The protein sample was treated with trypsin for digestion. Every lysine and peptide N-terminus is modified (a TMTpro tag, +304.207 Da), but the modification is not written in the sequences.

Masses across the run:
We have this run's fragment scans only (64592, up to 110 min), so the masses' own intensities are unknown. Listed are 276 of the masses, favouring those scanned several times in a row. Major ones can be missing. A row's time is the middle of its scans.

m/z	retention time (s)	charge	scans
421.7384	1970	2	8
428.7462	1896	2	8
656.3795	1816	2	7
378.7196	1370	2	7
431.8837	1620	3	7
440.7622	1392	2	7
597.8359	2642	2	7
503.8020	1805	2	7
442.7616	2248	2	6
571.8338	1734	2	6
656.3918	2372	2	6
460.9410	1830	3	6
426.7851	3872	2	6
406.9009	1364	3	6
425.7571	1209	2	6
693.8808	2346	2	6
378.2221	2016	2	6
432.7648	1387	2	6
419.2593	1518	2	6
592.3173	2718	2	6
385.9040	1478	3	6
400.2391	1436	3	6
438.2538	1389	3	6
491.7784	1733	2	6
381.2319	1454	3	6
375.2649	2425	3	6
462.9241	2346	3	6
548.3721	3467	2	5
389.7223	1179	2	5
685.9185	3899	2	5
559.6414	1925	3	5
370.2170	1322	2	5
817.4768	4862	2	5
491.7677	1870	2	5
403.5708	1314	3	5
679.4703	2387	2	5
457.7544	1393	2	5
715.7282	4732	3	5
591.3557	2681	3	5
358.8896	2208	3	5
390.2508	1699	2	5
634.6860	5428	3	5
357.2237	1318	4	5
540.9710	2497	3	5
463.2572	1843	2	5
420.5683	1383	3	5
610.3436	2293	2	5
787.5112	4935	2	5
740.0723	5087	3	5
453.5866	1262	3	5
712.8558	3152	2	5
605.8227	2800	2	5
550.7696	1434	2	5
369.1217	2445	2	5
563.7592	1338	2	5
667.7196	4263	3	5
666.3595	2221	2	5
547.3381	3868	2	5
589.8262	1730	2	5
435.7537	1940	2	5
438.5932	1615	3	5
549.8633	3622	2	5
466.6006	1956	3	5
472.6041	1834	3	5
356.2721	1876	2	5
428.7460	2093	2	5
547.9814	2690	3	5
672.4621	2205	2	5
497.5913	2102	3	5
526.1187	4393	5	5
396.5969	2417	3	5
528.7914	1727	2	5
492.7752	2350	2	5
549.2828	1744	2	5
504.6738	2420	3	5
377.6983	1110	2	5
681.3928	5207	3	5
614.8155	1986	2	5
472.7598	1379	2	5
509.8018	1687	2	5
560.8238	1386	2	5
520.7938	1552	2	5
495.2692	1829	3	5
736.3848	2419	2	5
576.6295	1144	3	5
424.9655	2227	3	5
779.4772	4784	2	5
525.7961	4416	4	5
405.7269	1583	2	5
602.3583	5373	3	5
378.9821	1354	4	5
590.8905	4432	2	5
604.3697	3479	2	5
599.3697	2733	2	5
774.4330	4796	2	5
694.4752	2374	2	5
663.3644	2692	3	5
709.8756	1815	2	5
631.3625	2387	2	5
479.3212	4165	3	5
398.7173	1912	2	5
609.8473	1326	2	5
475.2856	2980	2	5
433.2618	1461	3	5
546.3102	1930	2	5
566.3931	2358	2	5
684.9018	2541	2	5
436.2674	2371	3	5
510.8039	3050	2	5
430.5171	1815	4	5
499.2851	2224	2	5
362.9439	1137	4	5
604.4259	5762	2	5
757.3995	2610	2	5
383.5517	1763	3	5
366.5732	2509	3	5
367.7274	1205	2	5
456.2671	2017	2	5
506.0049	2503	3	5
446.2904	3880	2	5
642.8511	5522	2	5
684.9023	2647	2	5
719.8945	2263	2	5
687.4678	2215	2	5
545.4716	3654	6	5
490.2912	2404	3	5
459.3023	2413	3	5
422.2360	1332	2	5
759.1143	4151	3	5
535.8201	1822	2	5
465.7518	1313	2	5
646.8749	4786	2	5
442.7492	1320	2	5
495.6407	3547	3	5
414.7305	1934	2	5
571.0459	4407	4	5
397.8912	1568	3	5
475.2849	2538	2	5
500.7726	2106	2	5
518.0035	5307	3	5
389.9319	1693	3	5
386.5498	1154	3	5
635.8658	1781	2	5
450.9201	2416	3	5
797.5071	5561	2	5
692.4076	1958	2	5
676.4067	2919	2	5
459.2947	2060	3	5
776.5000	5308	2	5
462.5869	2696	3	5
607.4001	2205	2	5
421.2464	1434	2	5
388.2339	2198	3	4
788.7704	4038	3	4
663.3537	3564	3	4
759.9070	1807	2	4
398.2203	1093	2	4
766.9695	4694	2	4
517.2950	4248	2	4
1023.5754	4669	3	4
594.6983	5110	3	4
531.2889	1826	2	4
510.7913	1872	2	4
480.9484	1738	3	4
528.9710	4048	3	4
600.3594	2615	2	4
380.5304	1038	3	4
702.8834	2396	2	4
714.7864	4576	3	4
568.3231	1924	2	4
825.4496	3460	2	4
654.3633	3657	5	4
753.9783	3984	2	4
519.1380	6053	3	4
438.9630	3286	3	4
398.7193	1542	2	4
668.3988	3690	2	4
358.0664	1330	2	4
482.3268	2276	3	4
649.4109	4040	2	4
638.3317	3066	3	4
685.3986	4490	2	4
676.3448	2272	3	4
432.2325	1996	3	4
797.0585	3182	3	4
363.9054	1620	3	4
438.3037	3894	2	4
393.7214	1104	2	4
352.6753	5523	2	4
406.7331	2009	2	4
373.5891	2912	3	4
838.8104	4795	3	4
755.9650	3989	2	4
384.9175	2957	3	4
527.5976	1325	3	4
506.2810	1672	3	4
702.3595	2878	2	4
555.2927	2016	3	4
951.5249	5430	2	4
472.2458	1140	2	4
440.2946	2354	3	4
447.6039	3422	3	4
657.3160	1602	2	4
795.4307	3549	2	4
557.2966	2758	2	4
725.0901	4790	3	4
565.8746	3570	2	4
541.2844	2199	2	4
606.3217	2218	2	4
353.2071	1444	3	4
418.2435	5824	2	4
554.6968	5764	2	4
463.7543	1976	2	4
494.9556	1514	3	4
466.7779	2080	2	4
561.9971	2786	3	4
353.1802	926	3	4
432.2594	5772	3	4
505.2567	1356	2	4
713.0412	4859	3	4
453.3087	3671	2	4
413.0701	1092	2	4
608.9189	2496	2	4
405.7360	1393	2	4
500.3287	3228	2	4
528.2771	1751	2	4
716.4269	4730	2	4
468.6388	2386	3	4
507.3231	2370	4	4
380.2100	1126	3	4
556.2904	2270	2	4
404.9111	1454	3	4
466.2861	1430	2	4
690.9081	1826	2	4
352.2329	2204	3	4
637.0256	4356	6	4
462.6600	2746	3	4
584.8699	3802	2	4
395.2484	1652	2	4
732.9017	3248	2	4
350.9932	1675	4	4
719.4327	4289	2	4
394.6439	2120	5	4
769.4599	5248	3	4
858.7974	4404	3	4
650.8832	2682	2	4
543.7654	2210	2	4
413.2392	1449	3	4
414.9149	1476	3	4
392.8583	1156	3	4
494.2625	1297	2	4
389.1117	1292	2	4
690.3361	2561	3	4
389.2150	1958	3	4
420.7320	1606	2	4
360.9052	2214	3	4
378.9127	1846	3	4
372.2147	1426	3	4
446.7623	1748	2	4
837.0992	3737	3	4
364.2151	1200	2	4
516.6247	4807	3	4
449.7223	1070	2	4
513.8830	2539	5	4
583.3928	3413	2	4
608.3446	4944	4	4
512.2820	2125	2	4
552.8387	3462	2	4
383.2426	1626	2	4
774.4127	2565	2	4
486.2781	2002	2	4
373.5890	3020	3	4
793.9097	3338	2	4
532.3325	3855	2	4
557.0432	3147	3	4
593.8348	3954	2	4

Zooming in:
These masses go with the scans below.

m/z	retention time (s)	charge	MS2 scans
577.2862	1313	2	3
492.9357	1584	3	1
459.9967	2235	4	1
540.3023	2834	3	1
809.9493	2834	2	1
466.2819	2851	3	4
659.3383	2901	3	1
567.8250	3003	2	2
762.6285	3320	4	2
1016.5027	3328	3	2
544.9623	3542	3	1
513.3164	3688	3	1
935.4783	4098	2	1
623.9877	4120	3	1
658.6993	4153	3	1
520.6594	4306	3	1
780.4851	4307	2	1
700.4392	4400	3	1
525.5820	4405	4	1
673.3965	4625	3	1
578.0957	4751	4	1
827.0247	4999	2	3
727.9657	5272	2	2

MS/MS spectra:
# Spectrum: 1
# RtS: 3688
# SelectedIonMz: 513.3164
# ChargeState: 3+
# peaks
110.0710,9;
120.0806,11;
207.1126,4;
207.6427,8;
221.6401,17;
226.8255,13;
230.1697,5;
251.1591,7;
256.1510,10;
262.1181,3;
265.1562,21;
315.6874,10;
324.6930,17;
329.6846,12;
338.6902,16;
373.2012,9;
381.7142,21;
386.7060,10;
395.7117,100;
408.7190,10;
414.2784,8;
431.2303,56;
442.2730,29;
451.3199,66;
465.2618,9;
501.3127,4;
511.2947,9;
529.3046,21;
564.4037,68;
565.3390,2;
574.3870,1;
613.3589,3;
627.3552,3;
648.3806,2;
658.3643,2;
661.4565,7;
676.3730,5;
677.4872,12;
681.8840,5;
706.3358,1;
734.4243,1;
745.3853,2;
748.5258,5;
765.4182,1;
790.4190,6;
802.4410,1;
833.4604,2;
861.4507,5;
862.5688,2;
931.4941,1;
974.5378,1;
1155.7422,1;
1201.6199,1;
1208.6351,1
Fragment annotation:
451.32	y1 +K
564.40	y2 +L
677.49	y3 +L
748.53	y4 +A
862.57	y5 +N
442.27	b1 +H
221.64	b1(2+)
529.30	b2 +S
265.16	b2(2+)
676.37	b3 +F
338.69	b3(2+)
790.42	b4 +N
395.71	b4(2+)
861.45	b5 +A
431.23	b5(2+)
974.54	b6 +L
511.29	b2-H2O
256.15	b2-H2O(2+)
658.36	b3-H2O
329.68	b3-H2O(2+)
386.71	b4-H2O(2+)
414.28	a1
501.31	a2
648.38	a3
833.46	a5
262.12	int FN
110.07	H immonium
120.08	F immonium
Best candidate: HSFNALLK 0.99

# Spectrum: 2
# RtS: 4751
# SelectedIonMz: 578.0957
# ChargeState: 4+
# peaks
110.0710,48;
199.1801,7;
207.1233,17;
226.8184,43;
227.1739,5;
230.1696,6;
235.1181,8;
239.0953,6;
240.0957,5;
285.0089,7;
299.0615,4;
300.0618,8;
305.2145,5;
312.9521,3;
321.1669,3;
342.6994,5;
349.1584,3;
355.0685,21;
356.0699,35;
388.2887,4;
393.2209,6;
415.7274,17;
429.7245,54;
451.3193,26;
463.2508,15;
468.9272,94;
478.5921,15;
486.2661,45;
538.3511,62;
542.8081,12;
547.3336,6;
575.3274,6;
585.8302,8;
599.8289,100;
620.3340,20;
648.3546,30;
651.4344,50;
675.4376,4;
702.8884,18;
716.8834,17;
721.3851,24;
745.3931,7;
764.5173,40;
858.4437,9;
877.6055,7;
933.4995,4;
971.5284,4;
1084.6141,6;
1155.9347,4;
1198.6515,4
Fragment annotation:
451.32	y1 +K
538.35	y2 +S
651.43	y3 +L
764.52	y4 +I
877.61	y5 +I
620.33	b2 +WQ[Deamidated]
721.39	b3 +T
858.44	b4 +H
429.72	b4(2+)
971.53	b5 +L
486.27	b5(2+)
1084.61	b6 +I
542.81	b6(2+)
1198.65	b7 +N
599.83	b7(2+)
648.35	b8(2+) +P
716.88	b9(2+) +H
199.18	int LI-CO
207.12	int PH-CO
227.17	int LI
235.12	int PH
349.16	int NPH
110.07	H immonium
305.21	cleaved tag
Best candidate: WQ[Deamidated]THLINPHIILSK 0.98

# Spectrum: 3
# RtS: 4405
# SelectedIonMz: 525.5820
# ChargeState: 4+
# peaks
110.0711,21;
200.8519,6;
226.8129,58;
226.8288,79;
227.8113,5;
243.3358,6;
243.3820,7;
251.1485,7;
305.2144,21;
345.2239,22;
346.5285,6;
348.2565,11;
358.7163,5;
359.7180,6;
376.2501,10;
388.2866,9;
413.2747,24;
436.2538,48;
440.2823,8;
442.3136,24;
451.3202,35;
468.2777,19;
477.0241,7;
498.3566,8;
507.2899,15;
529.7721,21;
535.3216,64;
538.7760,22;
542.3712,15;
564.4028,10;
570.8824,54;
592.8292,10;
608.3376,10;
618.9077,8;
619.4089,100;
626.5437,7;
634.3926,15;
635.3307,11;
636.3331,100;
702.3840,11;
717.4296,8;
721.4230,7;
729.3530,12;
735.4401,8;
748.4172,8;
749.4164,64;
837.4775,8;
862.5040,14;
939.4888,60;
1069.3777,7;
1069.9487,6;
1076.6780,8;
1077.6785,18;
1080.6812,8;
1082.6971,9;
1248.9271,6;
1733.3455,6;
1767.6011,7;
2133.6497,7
Fragment annotation:
451.32	y1 +K
442.31	y2(2+) +K
542.37	y4(2+) +SL
570.88	y5(2+) +G
619.41	y6(2+) +P
413.27	y6(3+)
376.25	b1 +A
507.29	b2 +M
636.33	b3 +E
749.42	b4 +I
862.50	b5 +L
348.26	a1
608.34	a3
721.42	a4
305.21	cleaved tag
Best candidate: AMEILPGSLKK 0.99

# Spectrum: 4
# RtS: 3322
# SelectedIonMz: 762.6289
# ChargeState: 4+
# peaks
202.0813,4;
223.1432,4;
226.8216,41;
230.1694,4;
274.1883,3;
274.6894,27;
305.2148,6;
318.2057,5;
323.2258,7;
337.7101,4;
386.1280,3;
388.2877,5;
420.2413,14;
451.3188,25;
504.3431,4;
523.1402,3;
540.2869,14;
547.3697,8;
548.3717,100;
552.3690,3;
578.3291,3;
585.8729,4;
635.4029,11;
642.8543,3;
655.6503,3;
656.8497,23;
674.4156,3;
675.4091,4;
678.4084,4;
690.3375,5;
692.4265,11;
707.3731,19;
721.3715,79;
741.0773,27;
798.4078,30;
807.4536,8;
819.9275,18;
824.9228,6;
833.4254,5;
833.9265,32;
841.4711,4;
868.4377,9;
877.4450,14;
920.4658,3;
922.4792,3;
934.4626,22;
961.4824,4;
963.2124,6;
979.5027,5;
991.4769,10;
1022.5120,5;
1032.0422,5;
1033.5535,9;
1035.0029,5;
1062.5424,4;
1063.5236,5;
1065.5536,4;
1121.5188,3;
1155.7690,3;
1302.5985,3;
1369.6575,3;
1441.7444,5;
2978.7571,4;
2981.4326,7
Fragment annotation:
451.32	y1 +K
548.37	y2 +P
274.69	y2(2+)
635.40	y3 +S
318.21	y3(2+)
692.43	y4 +G
807.45	y5 +N[Deamidated]
922.48	y6 +D
979.50	y7 +G
420.24	b1 +D
675.41	b3 +VR
656.85	b9(2+)
1441.74	b10 +E
721.37	b10(2+)
798.41	b12(2+) +PG
833.93	b13(2+) +A
877.45	b14(2+) +S
934.46	b15(2+) +N
991.48	b16(2+) +N
1035.00	b17(2+) +S
1063.52	b18(2+) +G
674.42	y4-H2O
337.71	y4-H2O(2+)
961.48	y7-H2O
824.92	b13-H2O(2+)
868.44	b14-H2O(2+)
202.08	int SN
305.21	cleaved tag
Best candidate: DVRPPAGWEEPGASNNSGDN[Deamidated]GSPK 0.99

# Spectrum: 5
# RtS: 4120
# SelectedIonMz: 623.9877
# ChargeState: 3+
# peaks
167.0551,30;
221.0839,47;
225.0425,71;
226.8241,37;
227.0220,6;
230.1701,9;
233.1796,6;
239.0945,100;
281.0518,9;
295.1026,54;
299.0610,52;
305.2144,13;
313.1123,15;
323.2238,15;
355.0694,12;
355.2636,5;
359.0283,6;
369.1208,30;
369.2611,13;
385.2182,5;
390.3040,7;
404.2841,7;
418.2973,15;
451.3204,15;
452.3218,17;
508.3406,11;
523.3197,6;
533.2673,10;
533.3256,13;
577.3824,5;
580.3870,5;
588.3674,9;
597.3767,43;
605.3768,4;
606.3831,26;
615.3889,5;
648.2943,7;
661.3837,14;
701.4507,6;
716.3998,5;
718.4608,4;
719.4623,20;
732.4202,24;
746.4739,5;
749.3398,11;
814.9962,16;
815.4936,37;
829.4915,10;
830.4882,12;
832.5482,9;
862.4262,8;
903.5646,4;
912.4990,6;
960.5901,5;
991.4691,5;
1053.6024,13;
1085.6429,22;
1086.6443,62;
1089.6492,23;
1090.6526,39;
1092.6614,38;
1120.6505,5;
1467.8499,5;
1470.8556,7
Fragment annotation:
533.27	y5
648.29	y6 +D
749.34	y7 +T
862.43	y8 +L
991.47	y9 +E
404.28	b1 +V
533.33	b2 +E
661.38	b3 +Q
732.42	b4 +A
305.21	cleaved tag
Best candidate: VEQAFELTDASAER 0.90

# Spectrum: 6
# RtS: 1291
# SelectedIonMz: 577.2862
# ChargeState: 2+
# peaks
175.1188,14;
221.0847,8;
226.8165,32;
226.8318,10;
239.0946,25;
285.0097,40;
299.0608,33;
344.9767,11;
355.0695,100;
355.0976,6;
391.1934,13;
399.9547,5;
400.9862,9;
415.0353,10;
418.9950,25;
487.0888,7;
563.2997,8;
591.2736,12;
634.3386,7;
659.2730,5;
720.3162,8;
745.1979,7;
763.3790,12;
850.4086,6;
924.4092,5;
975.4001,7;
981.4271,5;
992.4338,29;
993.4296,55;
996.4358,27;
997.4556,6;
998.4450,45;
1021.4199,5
Fragment annotation:
175.12	y1 +R
391.19	y3 +SE
591.27	y5 +AE
720.32	y6 +E
563.30	b2 +EE
634.34	b3 +A
763.38	b4 +E
850.41	b5 +S
Best candidate: EEAESER 0.90

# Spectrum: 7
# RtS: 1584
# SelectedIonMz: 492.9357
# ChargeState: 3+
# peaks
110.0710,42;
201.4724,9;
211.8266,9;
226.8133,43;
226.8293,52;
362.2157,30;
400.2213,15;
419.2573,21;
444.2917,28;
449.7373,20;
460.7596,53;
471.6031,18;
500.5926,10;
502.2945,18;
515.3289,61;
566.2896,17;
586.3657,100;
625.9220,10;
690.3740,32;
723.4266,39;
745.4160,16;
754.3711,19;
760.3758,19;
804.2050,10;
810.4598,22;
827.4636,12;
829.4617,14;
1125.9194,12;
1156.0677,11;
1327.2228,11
Fragment annotation:
444.29	y4
515.33	y5 +A
586.37	y6 +A
723.43	y7 +H
362.22	y7(2+)
810.46	y8 +S
419.26	b2 +GG
566.29	b3 +M[Oxidation]
754.37	b5 +TS
502.29	b3-CH4SO
690.37	b5-CH4SO
471.60	p-CH4SO(3+)
110.07	H immonium
Best candidate: GGM[Oxidation]TSHAAVVAR 0.99

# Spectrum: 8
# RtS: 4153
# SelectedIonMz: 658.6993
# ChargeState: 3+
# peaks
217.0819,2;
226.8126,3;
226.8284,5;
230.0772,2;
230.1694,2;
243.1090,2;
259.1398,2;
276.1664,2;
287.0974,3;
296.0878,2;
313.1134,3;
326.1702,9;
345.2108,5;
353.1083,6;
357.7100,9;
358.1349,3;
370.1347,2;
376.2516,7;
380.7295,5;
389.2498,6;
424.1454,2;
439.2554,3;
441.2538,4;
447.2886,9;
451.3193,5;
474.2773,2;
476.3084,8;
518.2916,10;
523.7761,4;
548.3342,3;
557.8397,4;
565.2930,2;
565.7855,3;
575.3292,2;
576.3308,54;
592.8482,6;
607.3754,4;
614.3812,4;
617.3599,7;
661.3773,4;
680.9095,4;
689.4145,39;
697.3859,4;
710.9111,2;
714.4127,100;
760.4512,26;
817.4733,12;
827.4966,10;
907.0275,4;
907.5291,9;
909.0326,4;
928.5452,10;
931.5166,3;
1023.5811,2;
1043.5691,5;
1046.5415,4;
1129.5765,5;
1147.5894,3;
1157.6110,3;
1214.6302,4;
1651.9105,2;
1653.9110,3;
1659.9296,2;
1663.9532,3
Fragment annotation:
276.17	y2 +TR
389.25	y3 +I
518.29	y4 +E
617.36	y5 +V
714.41	y6 +P
357.71	y6(2+)
827.50	y7 +I
928.55	y8 +T
1043.57	y9 +D
1157.61	y10 +N
1214.63	y11 +G
376.25	b1 +A
447.29	b2 +A
576.33	b3 +E
689.41	b4 +L
760.45	b5 +A
817.47	b6 +G
931.52	b7 +N
1046.54	b8 +D
1147.59	b9 +T
259.14	y2-NH3
697.39	y6-NH3
1129.58	b9-H2O
548.33	a3
217.08	int DT
230.08	int ND
243.11	int AGN
287.10	int GND
326.17	int PVE
358.13	int AGND
439.26	int IPVE
Best candidate: AAELAGNDTIPVEITR 0.99

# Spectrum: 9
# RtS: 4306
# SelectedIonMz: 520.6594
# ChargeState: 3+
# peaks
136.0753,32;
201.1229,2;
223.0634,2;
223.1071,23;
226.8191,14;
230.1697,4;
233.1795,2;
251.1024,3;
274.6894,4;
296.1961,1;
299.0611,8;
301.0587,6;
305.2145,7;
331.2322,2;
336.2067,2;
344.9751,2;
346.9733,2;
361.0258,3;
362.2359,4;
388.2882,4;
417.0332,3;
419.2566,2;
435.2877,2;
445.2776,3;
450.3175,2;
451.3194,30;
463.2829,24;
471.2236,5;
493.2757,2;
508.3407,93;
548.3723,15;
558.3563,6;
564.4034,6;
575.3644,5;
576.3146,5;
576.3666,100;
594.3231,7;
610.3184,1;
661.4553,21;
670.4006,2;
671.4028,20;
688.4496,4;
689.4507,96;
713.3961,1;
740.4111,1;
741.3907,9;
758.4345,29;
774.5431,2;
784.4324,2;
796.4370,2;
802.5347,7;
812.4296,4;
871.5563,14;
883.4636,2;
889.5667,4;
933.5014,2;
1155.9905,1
Fragment annotation:
451.32	y1 +K
508.34	y2 +G
671.40	y3 +Y
336.21	y3(2+)
758.43	y4 +S
362.24	b1 +G
463.28	b2 +T
576.37	b3 +L
689.45	b4 +L
802.53	b5 +I
889.57	b6 +S
558.36	b3-H2O
871.56	b6-H2O
435.29	a2
548.37	a3
661.46	a4
774.54	a5
201.12	int IS
223.11	int SY-CO
251.10	int SY
136.08	Y immonium
305.21	cleaved tag
Best candidate: GTLLISYGK 0.99

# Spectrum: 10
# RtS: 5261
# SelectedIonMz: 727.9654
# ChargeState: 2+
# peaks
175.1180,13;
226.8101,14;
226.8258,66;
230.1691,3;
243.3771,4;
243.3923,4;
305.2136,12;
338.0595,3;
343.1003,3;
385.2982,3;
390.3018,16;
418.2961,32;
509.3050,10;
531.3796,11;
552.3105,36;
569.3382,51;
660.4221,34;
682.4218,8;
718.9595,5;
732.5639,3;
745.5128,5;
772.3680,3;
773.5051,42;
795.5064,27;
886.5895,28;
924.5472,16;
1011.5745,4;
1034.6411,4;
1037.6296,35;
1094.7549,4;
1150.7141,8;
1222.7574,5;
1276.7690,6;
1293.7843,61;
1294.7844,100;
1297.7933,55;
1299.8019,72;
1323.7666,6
Fragment annotation:
175.12	y1 +R
569.34	y5
682.42	y6 +I
795.51	y7 +I
924.55	y8 +E
1037.63	y9 +L
418.30	b1 +L
531.38	b2 +L
660.42	b3 +E
773.51	b4 +I
886.59	b5 +I
552.31	y5-NH3
390.30	a1
745.51	a4
718.96	p-H2O(2+)
305.21	cleaved tag
Best candidate: LLEIIPPSIR 0.99

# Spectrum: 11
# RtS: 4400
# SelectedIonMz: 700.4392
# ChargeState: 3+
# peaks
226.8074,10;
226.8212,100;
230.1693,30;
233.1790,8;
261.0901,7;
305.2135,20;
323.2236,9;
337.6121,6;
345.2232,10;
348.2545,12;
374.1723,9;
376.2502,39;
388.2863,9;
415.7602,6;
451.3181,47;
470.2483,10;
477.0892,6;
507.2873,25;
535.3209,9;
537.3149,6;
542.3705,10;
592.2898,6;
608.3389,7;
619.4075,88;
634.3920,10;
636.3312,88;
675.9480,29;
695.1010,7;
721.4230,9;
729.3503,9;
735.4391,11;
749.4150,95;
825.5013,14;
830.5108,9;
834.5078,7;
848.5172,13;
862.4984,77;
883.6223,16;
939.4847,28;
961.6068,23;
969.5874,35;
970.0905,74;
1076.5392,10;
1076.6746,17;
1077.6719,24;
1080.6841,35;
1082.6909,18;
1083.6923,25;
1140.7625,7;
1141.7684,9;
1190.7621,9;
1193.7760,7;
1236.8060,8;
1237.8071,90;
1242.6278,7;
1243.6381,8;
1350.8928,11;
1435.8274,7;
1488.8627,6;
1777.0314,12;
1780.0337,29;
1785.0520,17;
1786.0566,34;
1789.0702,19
The same neutral mass as scan 3, at another charge and at about the same time. Shared peaks include that scan's b1, b2, b3, b4, b5, y1, y4(2+) and y6(2+).
Fragment annotation:
451.32	y1 +K
883.62	y2 +K
542.37	y4(2+) +SL
1140.76	y5 +G
1237.81	y6 +P
619.41	y6(2+)
1350.89	y7 +L
675.95	y7(2+)
376.25	b1 +A
507.29	b2 +M
636.33	b3 +E
749.42	b4 +I
862.50	b5 +L
348.25	a1
608.34	a3
721.42	a4
834.51	a5
261.09	int ME
374.17	int MEI
305.21	cleaved tag
1141.77	y5 iso1
Best candidate: AMEILPGSLKK 0.99

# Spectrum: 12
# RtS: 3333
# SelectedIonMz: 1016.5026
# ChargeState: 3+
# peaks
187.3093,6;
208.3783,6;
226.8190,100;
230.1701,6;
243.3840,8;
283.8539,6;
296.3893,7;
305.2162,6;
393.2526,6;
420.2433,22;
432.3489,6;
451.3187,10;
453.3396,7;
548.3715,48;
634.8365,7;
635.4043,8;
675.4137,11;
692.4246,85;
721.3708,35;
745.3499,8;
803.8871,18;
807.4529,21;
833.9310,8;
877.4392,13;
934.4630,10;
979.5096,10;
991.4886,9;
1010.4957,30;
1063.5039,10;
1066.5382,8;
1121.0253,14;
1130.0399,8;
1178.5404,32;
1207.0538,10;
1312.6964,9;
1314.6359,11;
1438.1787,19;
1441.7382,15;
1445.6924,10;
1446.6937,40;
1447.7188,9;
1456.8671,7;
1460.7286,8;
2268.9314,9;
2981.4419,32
The same neutral mass as scan 4, in a different charge state and at about the same time. Shared peaks include that scan's b16(2+), b18(2+), y1, y2, y3, y4, y5 and y7.
Fragment annotation:
451.32	y1 +K
548.37	y2 +P
635.40	y3 +S
692.42	y4 +G
807.45	y5 +N[Deamidated]
979.51	y7 +GD
1066.54	y8 +S
803.89	y14(2+)
1314.64	y23(2+)
420.24	b1 +D
675.41	b3 +VR
1312.70	b9
1441.74	b10 +E
721.37	b10(2+)
833.93	b13(2+) +PGA
877.44	b14(2+) +S
934.46	b15(2+) +N
991.49	b16(2+) +N
1063.50	b18(2+) +SG
1121.03	b19(2+) +D
1178.54	b20(2+) +N[Deamidated]
1207.05	b21(2+) +G
1010.50	p-H2O(3+)
305.22	cleaved tag
Best candidate: DVRPPAGWEEPGASNNSGDN[Deamidated]GSPK 0.99

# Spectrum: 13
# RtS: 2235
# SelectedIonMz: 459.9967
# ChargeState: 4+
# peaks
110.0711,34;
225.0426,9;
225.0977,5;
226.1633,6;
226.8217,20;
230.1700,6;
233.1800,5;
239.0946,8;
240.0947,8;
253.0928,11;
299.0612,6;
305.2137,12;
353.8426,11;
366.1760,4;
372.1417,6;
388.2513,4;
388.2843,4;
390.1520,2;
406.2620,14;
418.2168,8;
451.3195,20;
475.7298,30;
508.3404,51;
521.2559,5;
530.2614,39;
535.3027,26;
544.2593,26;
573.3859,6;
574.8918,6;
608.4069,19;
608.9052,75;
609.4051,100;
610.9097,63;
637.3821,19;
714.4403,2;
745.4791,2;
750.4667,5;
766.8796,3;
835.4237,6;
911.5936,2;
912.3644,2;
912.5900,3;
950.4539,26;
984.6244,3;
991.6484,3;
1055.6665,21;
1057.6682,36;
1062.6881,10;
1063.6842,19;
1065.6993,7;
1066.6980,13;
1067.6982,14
Fragment annotation:
451.32	y1 +K
226.16	y1(2+)
508.34	y2 +G
637.38	y3 +E
750.47	y4 +L
406.26	b1 +T
535.30	b2 +E
835.42	b4 +YH
418.22	b4(2+)
950.45	b5 +D
475.73	b5(2+)
544.26	b6(2+) +H
366.18	int DHL
390.15	int HDH
110.07	H immonium
305.21	cleaved tag
Best candidate: TEYHDHLEGK 0.99

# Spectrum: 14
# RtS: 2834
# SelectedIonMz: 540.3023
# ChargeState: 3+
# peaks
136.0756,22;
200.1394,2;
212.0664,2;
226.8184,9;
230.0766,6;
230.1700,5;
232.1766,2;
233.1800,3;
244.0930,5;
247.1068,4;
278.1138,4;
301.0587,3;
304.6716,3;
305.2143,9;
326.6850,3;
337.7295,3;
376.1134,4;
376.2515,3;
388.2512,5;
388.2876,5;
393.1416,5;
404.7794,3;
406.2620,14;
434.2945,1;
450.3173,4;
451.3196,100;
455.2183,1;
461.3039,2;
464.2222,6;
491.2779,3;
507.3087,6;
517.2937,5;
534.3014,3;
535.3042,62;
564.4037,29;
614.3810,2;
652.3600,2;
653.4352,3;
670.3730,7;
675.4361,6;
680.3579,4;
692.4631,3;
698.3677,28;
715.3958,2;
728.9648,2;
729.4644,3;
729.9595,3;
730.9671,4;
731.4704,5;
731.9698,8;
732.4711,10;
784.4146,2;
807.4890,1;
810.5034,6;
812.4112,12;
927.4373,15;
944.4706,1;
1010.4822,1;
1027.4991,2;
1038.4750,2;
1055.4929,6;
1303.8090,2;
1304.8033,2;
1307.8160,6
Fragment annotation:
451.32	y1 +K
564.40	y2 +I
692.46	y3 +Q
807.49	y4 +D
406.26	b1 +T
535.30	b2 +E
698.37	b3 +Y
812.41	b4 +N
927.44	b5 +D
1055.49	b6 +Q
434.29	y1-NH3
675.44	y3-NH3
517.29	b2-H2O
680.36	b3-H2O
1038.48	b6-NH3
507.31	a2
670.37	a3
784.41	a4
1027.50	a6
534.30	p-H2O(3+)
230.08	int ND
244.09	int DQ
278.11	int YN
393.14	int YND
136.08	Y immonium
305.21	cleaved tag
Best candidate: TEYNDQIK 0.99

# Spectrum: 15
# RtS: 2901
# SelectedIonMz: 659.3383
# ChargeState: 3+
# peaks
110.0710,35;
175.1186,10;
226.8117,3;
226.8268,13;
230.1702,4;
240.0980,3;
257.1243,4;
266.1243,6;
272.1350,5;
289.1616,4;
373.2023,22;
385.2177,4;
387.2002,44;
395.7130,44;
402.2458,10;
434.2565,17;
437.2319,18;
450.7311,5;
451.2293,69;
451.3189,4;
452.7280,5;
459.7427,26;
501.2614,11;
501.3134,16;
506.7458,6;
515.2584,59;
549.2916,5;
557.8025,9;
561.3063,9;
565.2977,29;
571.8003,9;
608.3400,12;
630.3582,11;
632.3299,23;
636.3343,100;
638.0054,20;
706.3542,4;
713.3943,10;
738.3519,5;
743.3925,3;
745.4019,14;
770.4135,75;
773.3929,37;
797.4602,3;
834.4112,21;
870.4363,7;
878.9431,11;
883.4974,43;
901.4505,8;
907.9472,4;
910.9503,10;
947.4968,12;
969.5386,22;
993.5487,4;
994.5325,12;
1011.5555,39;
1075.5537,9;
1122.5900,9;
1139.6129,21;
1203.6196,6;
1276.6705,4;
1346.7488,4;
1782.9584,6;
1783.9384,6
Fragment annotation:
175.12	y1 +R
289.16	y2 +N
402.25	y3 +L
501.31	y4 +V
630.36	y5 +E
834.41	y7 +GM[Oxidation]
947.50	y8 +I
1075.55	y9 +Q
1203.62	y10 +Q
706.35	y12(2+) +AH
434.26	b1 +E
565.30	b2 +M
636.33	b3 +A
773.39	b4 +H
387.20	b4(2+)
901.45	b5 +Q
451.23	b5(2+)
515.26	b6(2+) +Q
571.80	b7(2+) +I
738.35	b10(2+) +GM[Oxidation]E
272.14	y2-NH3
385.22	y3-NH3
713.39	y6-CH4SO
770.41	y7-CH4SO
883.50	y8-CH4SO
1011.56	y9-CH4SO
1139.61	y10-CH4SO
1276.67	y11-CH4SO
506.75	b6-NH3(2+)
608.34	a3
745.40	a4
638.01	p-CH4SO(3+)
257.12	int QQ
266.12	int HQ
110.07	H immonium
Best candidate: EMAHQQIGM[Oxidation]EVLNR 0.99

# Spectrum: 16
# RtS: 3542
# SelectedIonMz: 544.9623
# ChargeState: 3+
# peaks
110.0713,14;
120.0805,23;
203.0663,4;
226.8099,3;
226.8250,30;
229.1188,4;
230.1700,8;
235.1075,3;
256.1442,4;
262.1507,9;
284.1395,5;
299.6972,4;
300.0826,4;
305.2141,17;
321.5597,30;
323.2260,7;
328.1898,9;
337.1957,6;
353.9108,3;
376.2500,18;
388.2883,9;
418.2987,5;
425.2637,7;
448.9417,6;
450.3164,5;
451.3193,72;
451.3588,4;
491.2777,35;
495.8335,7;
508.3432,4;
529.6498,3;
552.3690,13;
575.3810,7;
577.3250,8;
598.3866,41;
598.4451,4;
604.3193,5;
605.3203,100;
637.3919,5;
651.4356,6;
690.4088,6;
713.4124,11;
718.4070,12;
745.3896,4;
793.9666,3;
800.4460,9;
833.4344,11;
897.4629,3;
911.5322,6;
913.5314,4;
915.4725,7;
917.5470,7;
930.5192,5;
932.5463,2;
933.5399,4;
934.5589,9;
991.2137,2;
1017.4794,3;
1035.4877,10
Fragment annotation:
451.32	y1 +K
598.39	y2 +F
299.70	y2(2+)
713.41	y3 +D
800.45	y4 +S
915.47	y5 +D
376.25	b1 +A
491.28	b2 +D
605.32	b3 +N
718.41	b4 +L
833.43	b5 +D
1035.49	b7 +SD
897.46	y5-H2O
1017.48	b7-H2O
577.33	a3
690.41	a4
203.07	int DS
229.12	int LD
120.08	F immonium
305.21	cleaved tag
Best candidate: ADNLDSDFK 0.99

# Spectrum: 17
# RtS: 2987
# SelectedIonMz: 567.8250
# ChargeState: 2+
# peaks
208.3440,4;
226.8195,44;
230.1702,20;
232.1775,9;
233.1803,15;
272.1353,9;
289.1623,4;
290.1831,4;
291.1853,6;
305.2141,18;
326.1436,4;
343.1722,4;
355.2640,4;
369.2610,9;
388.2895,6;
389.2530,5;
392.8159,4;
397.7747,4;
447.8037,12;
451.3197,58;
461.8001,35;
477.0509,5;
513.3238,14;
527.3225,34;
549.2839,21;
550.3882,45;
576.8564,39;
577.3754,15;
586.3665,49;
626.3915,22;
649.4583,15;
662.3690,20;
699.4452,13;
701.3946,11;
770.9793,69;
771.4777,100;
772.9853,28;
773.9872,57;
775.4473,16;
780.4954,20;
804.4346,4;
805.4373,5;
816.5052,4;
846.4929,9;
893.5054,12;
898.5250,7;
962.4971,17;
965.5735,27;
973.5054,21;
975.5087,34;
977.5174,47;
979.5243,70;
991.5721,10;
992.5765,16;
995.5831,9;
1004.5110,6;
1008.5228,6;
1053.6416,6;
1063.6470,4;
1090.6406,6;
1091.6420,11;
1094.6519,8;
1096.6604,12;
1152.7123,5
Fragment annotation:
289.16	y2 +NR
586.37	y5 +LLA
701.39	y6 +D
549.28	b2 +ED
662.37	b3 +L
775.45	b4 +L
846.49	b5 +A
272.14	y2-NH3
343.17	y3-NH3
305.21	cleaved tag
Best candidate: EDLLANR 0.65
Another precursor seems to contribute: KGQMVVK, 3+, precursor 568.03. Ions: y1 451.32, y2 550.39, y3 649.46, y4 780.50, y6 965.57, b4 1053.64, b5 1152.71

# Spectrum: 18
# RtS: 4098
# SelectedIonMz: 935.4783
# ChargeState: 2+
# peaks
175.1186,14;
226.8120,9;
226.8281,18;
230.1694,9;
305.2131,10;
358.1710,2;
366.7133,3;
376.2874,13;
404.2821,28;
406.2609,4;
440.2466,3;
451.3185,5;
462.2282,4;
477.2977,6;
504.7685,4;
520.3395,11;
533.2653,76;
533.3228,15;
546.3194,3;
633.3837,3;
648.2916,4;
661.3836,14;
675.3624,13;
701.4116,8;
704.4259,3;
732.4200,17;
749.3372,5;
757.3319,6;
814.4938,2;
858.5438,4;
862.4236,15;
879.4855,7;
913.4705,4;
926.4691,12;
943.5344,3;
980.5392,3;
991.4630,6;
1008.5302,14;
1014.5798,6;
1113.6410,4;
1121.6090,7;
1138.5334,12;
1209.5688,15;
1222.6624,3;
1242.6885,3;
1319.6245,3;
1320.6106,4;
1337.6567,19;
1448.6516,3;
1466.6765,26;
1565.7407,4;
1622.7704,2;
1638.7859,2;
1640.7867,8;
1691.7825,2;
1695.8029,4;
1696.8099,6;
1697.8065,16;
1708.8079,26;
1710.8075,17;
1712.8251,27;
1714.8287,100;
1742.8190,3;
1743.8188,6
Same neutral mass as scan 5, in a different charge state and at about the same time. Recurring here: that scan's b2, b3, b4, y5, y6, y7, y8 and y9.
Fragment annotation:
175.12	y1 +R
462.23	y4 +SAE
533.27	y5 +A
648.29	y6 +D
749.34	y7 +T
862.42	y8 +L
991.46	y9 +E
1138.53	y10 +F
1209.57	y11 +A
1466.68	y13 +EQ
404.28	b1 +V
533.32	b2 +E
661.38	b3 +Q
732.42	b4 +A
879.49	b5 +F
1008.53	b6 +E
1121.61	b7 +L
1222.66	b8 +T
358.17	y3-NH3
1319.62	y12-H2O
1320.61	y12-NH3
1448.65	y13-H2O
376.29	a1
633.38	a3
704.43	a4
980.54	a6
926.47	p-H2O(2+)
305.21	cleaved tag
Best candidate: VEQAFELTDASAER 0.99

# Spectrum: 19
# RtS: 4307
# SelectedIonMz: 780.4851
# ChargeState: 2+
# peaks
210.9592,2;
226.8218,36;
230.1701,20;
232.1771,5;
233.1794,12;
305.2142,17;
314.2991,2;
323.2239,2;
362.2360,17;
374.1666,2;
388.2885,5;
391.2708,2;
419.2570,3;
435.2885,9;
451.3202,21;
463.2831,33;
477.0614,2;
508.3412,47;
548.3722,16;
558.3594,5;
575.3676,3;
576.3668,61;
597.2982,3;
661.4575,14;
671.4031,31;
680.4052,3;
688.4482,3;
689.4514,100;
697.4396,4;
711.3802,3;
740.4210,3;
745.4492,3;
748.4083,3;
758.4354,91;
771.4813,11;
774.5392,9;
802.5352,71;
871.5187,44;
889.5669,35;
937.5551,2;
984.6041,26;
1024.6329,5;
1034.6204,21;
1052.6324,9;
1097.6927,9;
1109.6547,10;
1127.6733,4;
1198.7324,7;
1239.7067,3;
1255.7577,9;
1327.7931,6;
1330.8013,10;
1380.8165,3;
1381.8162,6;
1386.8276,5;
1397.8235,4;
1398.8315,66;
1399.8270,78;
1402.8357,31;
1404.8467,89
The same neutral mass as scan 9, in a different charge state and at about the same time. Shared peaks include that scan's b3, b4, b5, b6, y1, y2, y3 and y4.
Fragment annotation:
451.32	y1 +K
508.34	y2 +G
671.40	y3 +Y
758.44	y4 +S
871.52	y5 +I
984.60	y6 +L
1097.69	y7 +L
1198.73	y8 +T
362.24	b1 +G
463.28	b2 +T
576.37	b3 +L
689.45	b4 +L
802.54	b5 +I
889.57	b6 +S
1052.63	b7 +Y
1109.65	b8 +G
740.42	y4-H2O
558.36	b3-H2O
1034.62	b7-H2O
435.29	a2
548.37	a3
661.46	a4
774.54	a5
1024.63	a7
771.48	p-H2O(2+)
305.21	cleaved tag
Best candidate: GTLLISYGK 0.99

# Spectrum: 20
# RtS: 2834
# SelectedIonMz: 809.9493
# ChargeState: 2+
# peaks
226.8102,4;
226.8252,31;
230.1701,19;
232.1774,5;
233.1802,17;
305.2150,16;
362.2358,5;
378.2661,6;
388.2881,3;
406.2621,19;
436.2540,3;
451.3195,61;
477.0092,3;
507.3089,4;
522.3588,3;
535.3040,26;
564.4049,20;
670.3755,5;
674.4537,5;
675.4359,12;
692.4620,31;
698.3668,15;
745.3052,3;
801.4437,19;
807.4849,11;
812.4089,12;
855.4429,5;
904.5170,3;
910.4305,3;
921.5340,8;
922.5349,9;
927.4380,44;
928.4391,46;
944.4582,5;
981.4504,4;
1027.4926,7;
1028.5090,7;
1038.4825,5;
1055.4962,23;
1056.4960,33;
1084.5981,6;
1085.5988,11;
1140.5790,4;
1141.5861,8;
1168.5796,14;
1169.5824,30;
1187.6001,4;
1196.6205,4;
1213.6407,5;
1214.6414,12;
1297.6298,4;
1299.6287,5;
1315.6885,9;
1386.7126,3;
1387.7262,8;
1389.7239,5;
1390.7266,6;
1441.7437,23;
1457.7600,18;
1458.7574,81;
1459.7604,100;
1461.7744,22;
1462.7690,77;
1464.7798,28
The same neutral mass as scan 14, in a different charge state and at about the same time. The peaks in common include scan 14's b3, b4, b5, b6, y1, y2, y3 and y4.
Fragment annotation:
451.32	y1 +K
564.40	y2 +I
692.46	y3 +Q
807.48	y4 +D
921.53	y5 +N
1084.60	y6 +Y
1213.64	y7 +E
406.26	b1 +T
535.30	b2 +E
698.37	b3 +Y
812.41	b4 +N
927.44	b5 +D
1055.50	b6 +Q
1168.58	b7 +I
674.45	y3-H2O
675.44	y3-NH3
1196.62	y7-NH3
378.27	a1
507.31	a2
670.38	a3
1140.58	a7
801.44	p-NH3(2+)
305.22	cleaved tag
922.53	y5 iso1
928.44	b5 iso1
Best candidate: TEYNDQIK 0.99

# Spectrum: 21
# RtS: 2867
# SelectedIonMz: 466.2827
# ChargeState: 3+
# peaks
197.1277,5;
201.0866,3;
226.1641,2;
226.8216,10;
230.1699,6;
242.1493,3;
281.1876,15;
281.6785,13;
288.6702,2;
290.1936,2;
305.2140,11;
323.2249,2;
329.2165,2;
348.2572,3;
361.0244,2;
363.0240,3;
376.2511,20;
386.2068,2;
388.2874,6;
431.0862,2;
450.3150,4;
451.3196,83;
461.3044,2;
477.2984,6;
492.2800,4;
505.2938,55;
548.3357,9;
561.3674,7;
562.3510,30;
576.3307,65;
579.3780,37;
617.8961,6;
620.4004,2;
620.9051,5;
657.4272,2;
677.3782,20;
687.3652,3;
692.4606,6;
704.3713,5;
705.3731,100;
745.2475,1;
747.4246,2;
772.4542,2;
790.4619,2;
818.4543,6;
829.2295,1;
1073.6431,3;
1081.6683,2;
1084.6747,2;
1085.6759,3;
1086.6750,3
Fragment annotation:
451.32	y1 +K
226.16	y1(2+)
579.38	y2 +Q
290.19	y2(2+)
692.46	y3 +L
376.25	b1 +A
505.29	b2 +E
576.33	b3 +A
705.37	b4 +E
818.45	b5 +L
561.37	y2-H2O
562.35	y2-NH3
281.68	y2-NH3(2+)
687.37	b4-H2O
348.26	a1
477.30	a2
548.34	a3
677.38	a4
790.46	a5
201.09	int EA
242.15	int LQ
305.21	cleaved tag
Best candidate: AEAELQK 0.98

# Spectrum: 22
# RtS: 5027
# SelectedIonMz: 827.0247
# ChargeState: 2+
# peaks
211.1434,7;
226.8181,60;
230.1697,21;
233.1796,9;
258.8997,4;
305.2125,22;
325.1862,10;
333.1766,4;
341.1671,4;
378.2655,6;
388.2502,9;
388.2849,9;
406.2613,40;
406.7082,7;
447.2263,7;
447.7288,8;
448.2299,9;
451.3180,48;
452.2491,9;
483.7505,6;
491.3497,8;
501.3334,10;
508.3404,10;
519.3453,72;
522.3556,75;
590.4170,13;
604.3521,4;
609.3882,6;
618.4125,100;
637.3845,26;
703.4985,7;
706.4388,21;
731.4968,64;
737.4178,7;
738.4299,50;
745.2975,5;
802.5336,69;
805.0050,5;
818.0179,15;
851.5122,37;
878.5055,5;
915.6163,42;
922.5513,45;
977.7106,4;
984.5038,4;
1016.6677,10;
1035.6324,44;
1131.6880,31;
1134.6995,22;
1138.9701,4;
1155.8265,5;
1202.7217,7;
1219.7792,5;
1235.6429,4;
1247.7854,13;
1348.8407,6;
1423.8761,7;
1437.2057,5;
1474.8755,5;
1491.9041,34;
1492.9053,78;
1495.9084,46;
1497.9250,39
Fragment annotation:
451.32	y1 +K
522.36	y2 +A
637.38	y3 +D
738.43	y4 +T
851.51	y5 +L
922.55	y6 +A
1035.63	y7 +L
1134.70	y8 +V
1247.79	y9 +L
406.26	b1 +T
519.35	b2 +L
618.41	b3 +V
731.50	b4 +L
802.53	b5 +A
915.62	b6 +L
1016.67	b7 +T
1131.69	b8 +D
1202.72	b9 +A
501.33	b2-H2O
378.27	a1
491.35	a2
590.42	a3
703.50	a4
818.02	p-H2O(2+)
305.21	cleaved tag
Best candidate: TLVLALTDAK 0.99

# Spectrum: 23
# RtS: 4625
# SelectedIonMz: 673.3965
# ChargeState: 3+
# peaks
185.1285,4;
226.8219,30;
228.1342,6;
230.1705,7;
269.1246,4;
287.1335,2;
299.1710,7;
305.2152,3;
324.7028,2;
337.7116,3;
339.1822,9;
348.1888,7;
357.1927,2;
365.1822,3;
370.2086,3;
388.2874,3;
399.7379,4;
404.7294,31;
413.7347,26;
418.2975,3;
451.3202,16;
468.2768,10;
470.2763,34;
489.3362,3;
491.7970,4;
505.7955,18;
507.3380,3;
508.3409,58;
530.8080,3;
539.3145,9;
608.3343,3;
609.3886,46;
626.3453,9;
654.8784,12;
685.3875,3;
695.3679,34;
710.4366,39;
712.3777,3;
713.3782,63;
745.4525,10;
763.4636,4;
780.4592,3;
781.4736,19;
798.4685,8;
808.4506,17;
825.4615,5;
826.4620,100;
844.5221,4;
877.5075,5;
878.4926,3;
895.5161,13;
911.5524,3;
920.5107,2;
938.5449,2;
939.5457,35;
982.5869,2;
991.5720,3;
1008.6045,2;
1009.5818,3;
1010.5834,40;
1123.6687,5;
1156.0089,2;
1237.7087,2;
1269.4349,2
Fragment annotation:
451.32	y1 +K
508.34	y2 +G
609.39	y3 +T
710.44	y4 +T
781.47	y5 +A
895.52	y6 +N
1008.60	y7 +L
468.28	b1 +Y
539.31	b2 +A
626.35	b3 +S
713.38	b4 +S
826.46	b5 +I
939.55	b6 +L
1010.58	b7 +A
1123.67	b8 +L
1237.71	b9 +N
763.46	y5-H2O
877.51	y6-H2O
878.49	y6-NH3
991.57	y7-NH3
608.33	b3-H2O
695.37	b4-H2O
808.45	b5-H2O
685.39	a4
798.47	a5
911.55	a6
982.59	a7
185.13	int LA
228.13	int LN
269.12	int NAT-H2O
287.13	int NAT
299.17	int ALN
370.21	int ALNA
305.22	cleaved tag
Best candidate: YASSILALNATTGK 0.99

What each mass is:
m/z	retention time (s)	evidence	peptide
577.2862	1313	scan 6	EEAESER
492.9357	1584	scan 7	GGM[Oxidation]TSHAAVVAR
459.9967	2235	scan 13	TEYHDHLEGK
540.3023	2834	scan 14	TEYNDQIK
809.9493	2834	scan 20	TEYNDQIK
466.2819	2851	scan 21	AEAELQK
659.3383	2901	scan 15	EMAHQQIGM[Oxidation]EVLNR
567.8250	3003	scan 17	EDLLANR (uncertain)
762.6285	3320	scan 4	DVRPPAGWEEPGASNNSGDN[Deamidated]GSPK
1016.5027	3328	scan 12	DVRPPAGWEEPGASNNSGDN[Deamidated]GSPK
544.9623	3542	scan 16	ADNLDSDFK
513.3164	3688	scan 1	HSFNALLK
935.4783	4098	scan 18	VEQAFELTDASAER
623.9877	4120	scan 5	VEQAFELTDASAER
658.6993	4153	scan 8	AAELAGNDTIPVEITR
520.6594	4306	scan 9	GTLLISYGK
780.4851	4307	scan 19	GTLLISYGK
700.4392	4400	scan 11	AMEILPGSLKK
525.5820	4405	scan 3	AMEILPGSLKK
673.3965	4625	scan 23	YASSILALNATTGK
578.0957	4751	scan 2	WQ[Deamidated]THLINPHIILSK
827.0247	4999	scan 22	TLVLALTDAK
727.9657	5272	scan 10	LLEIIPPSIR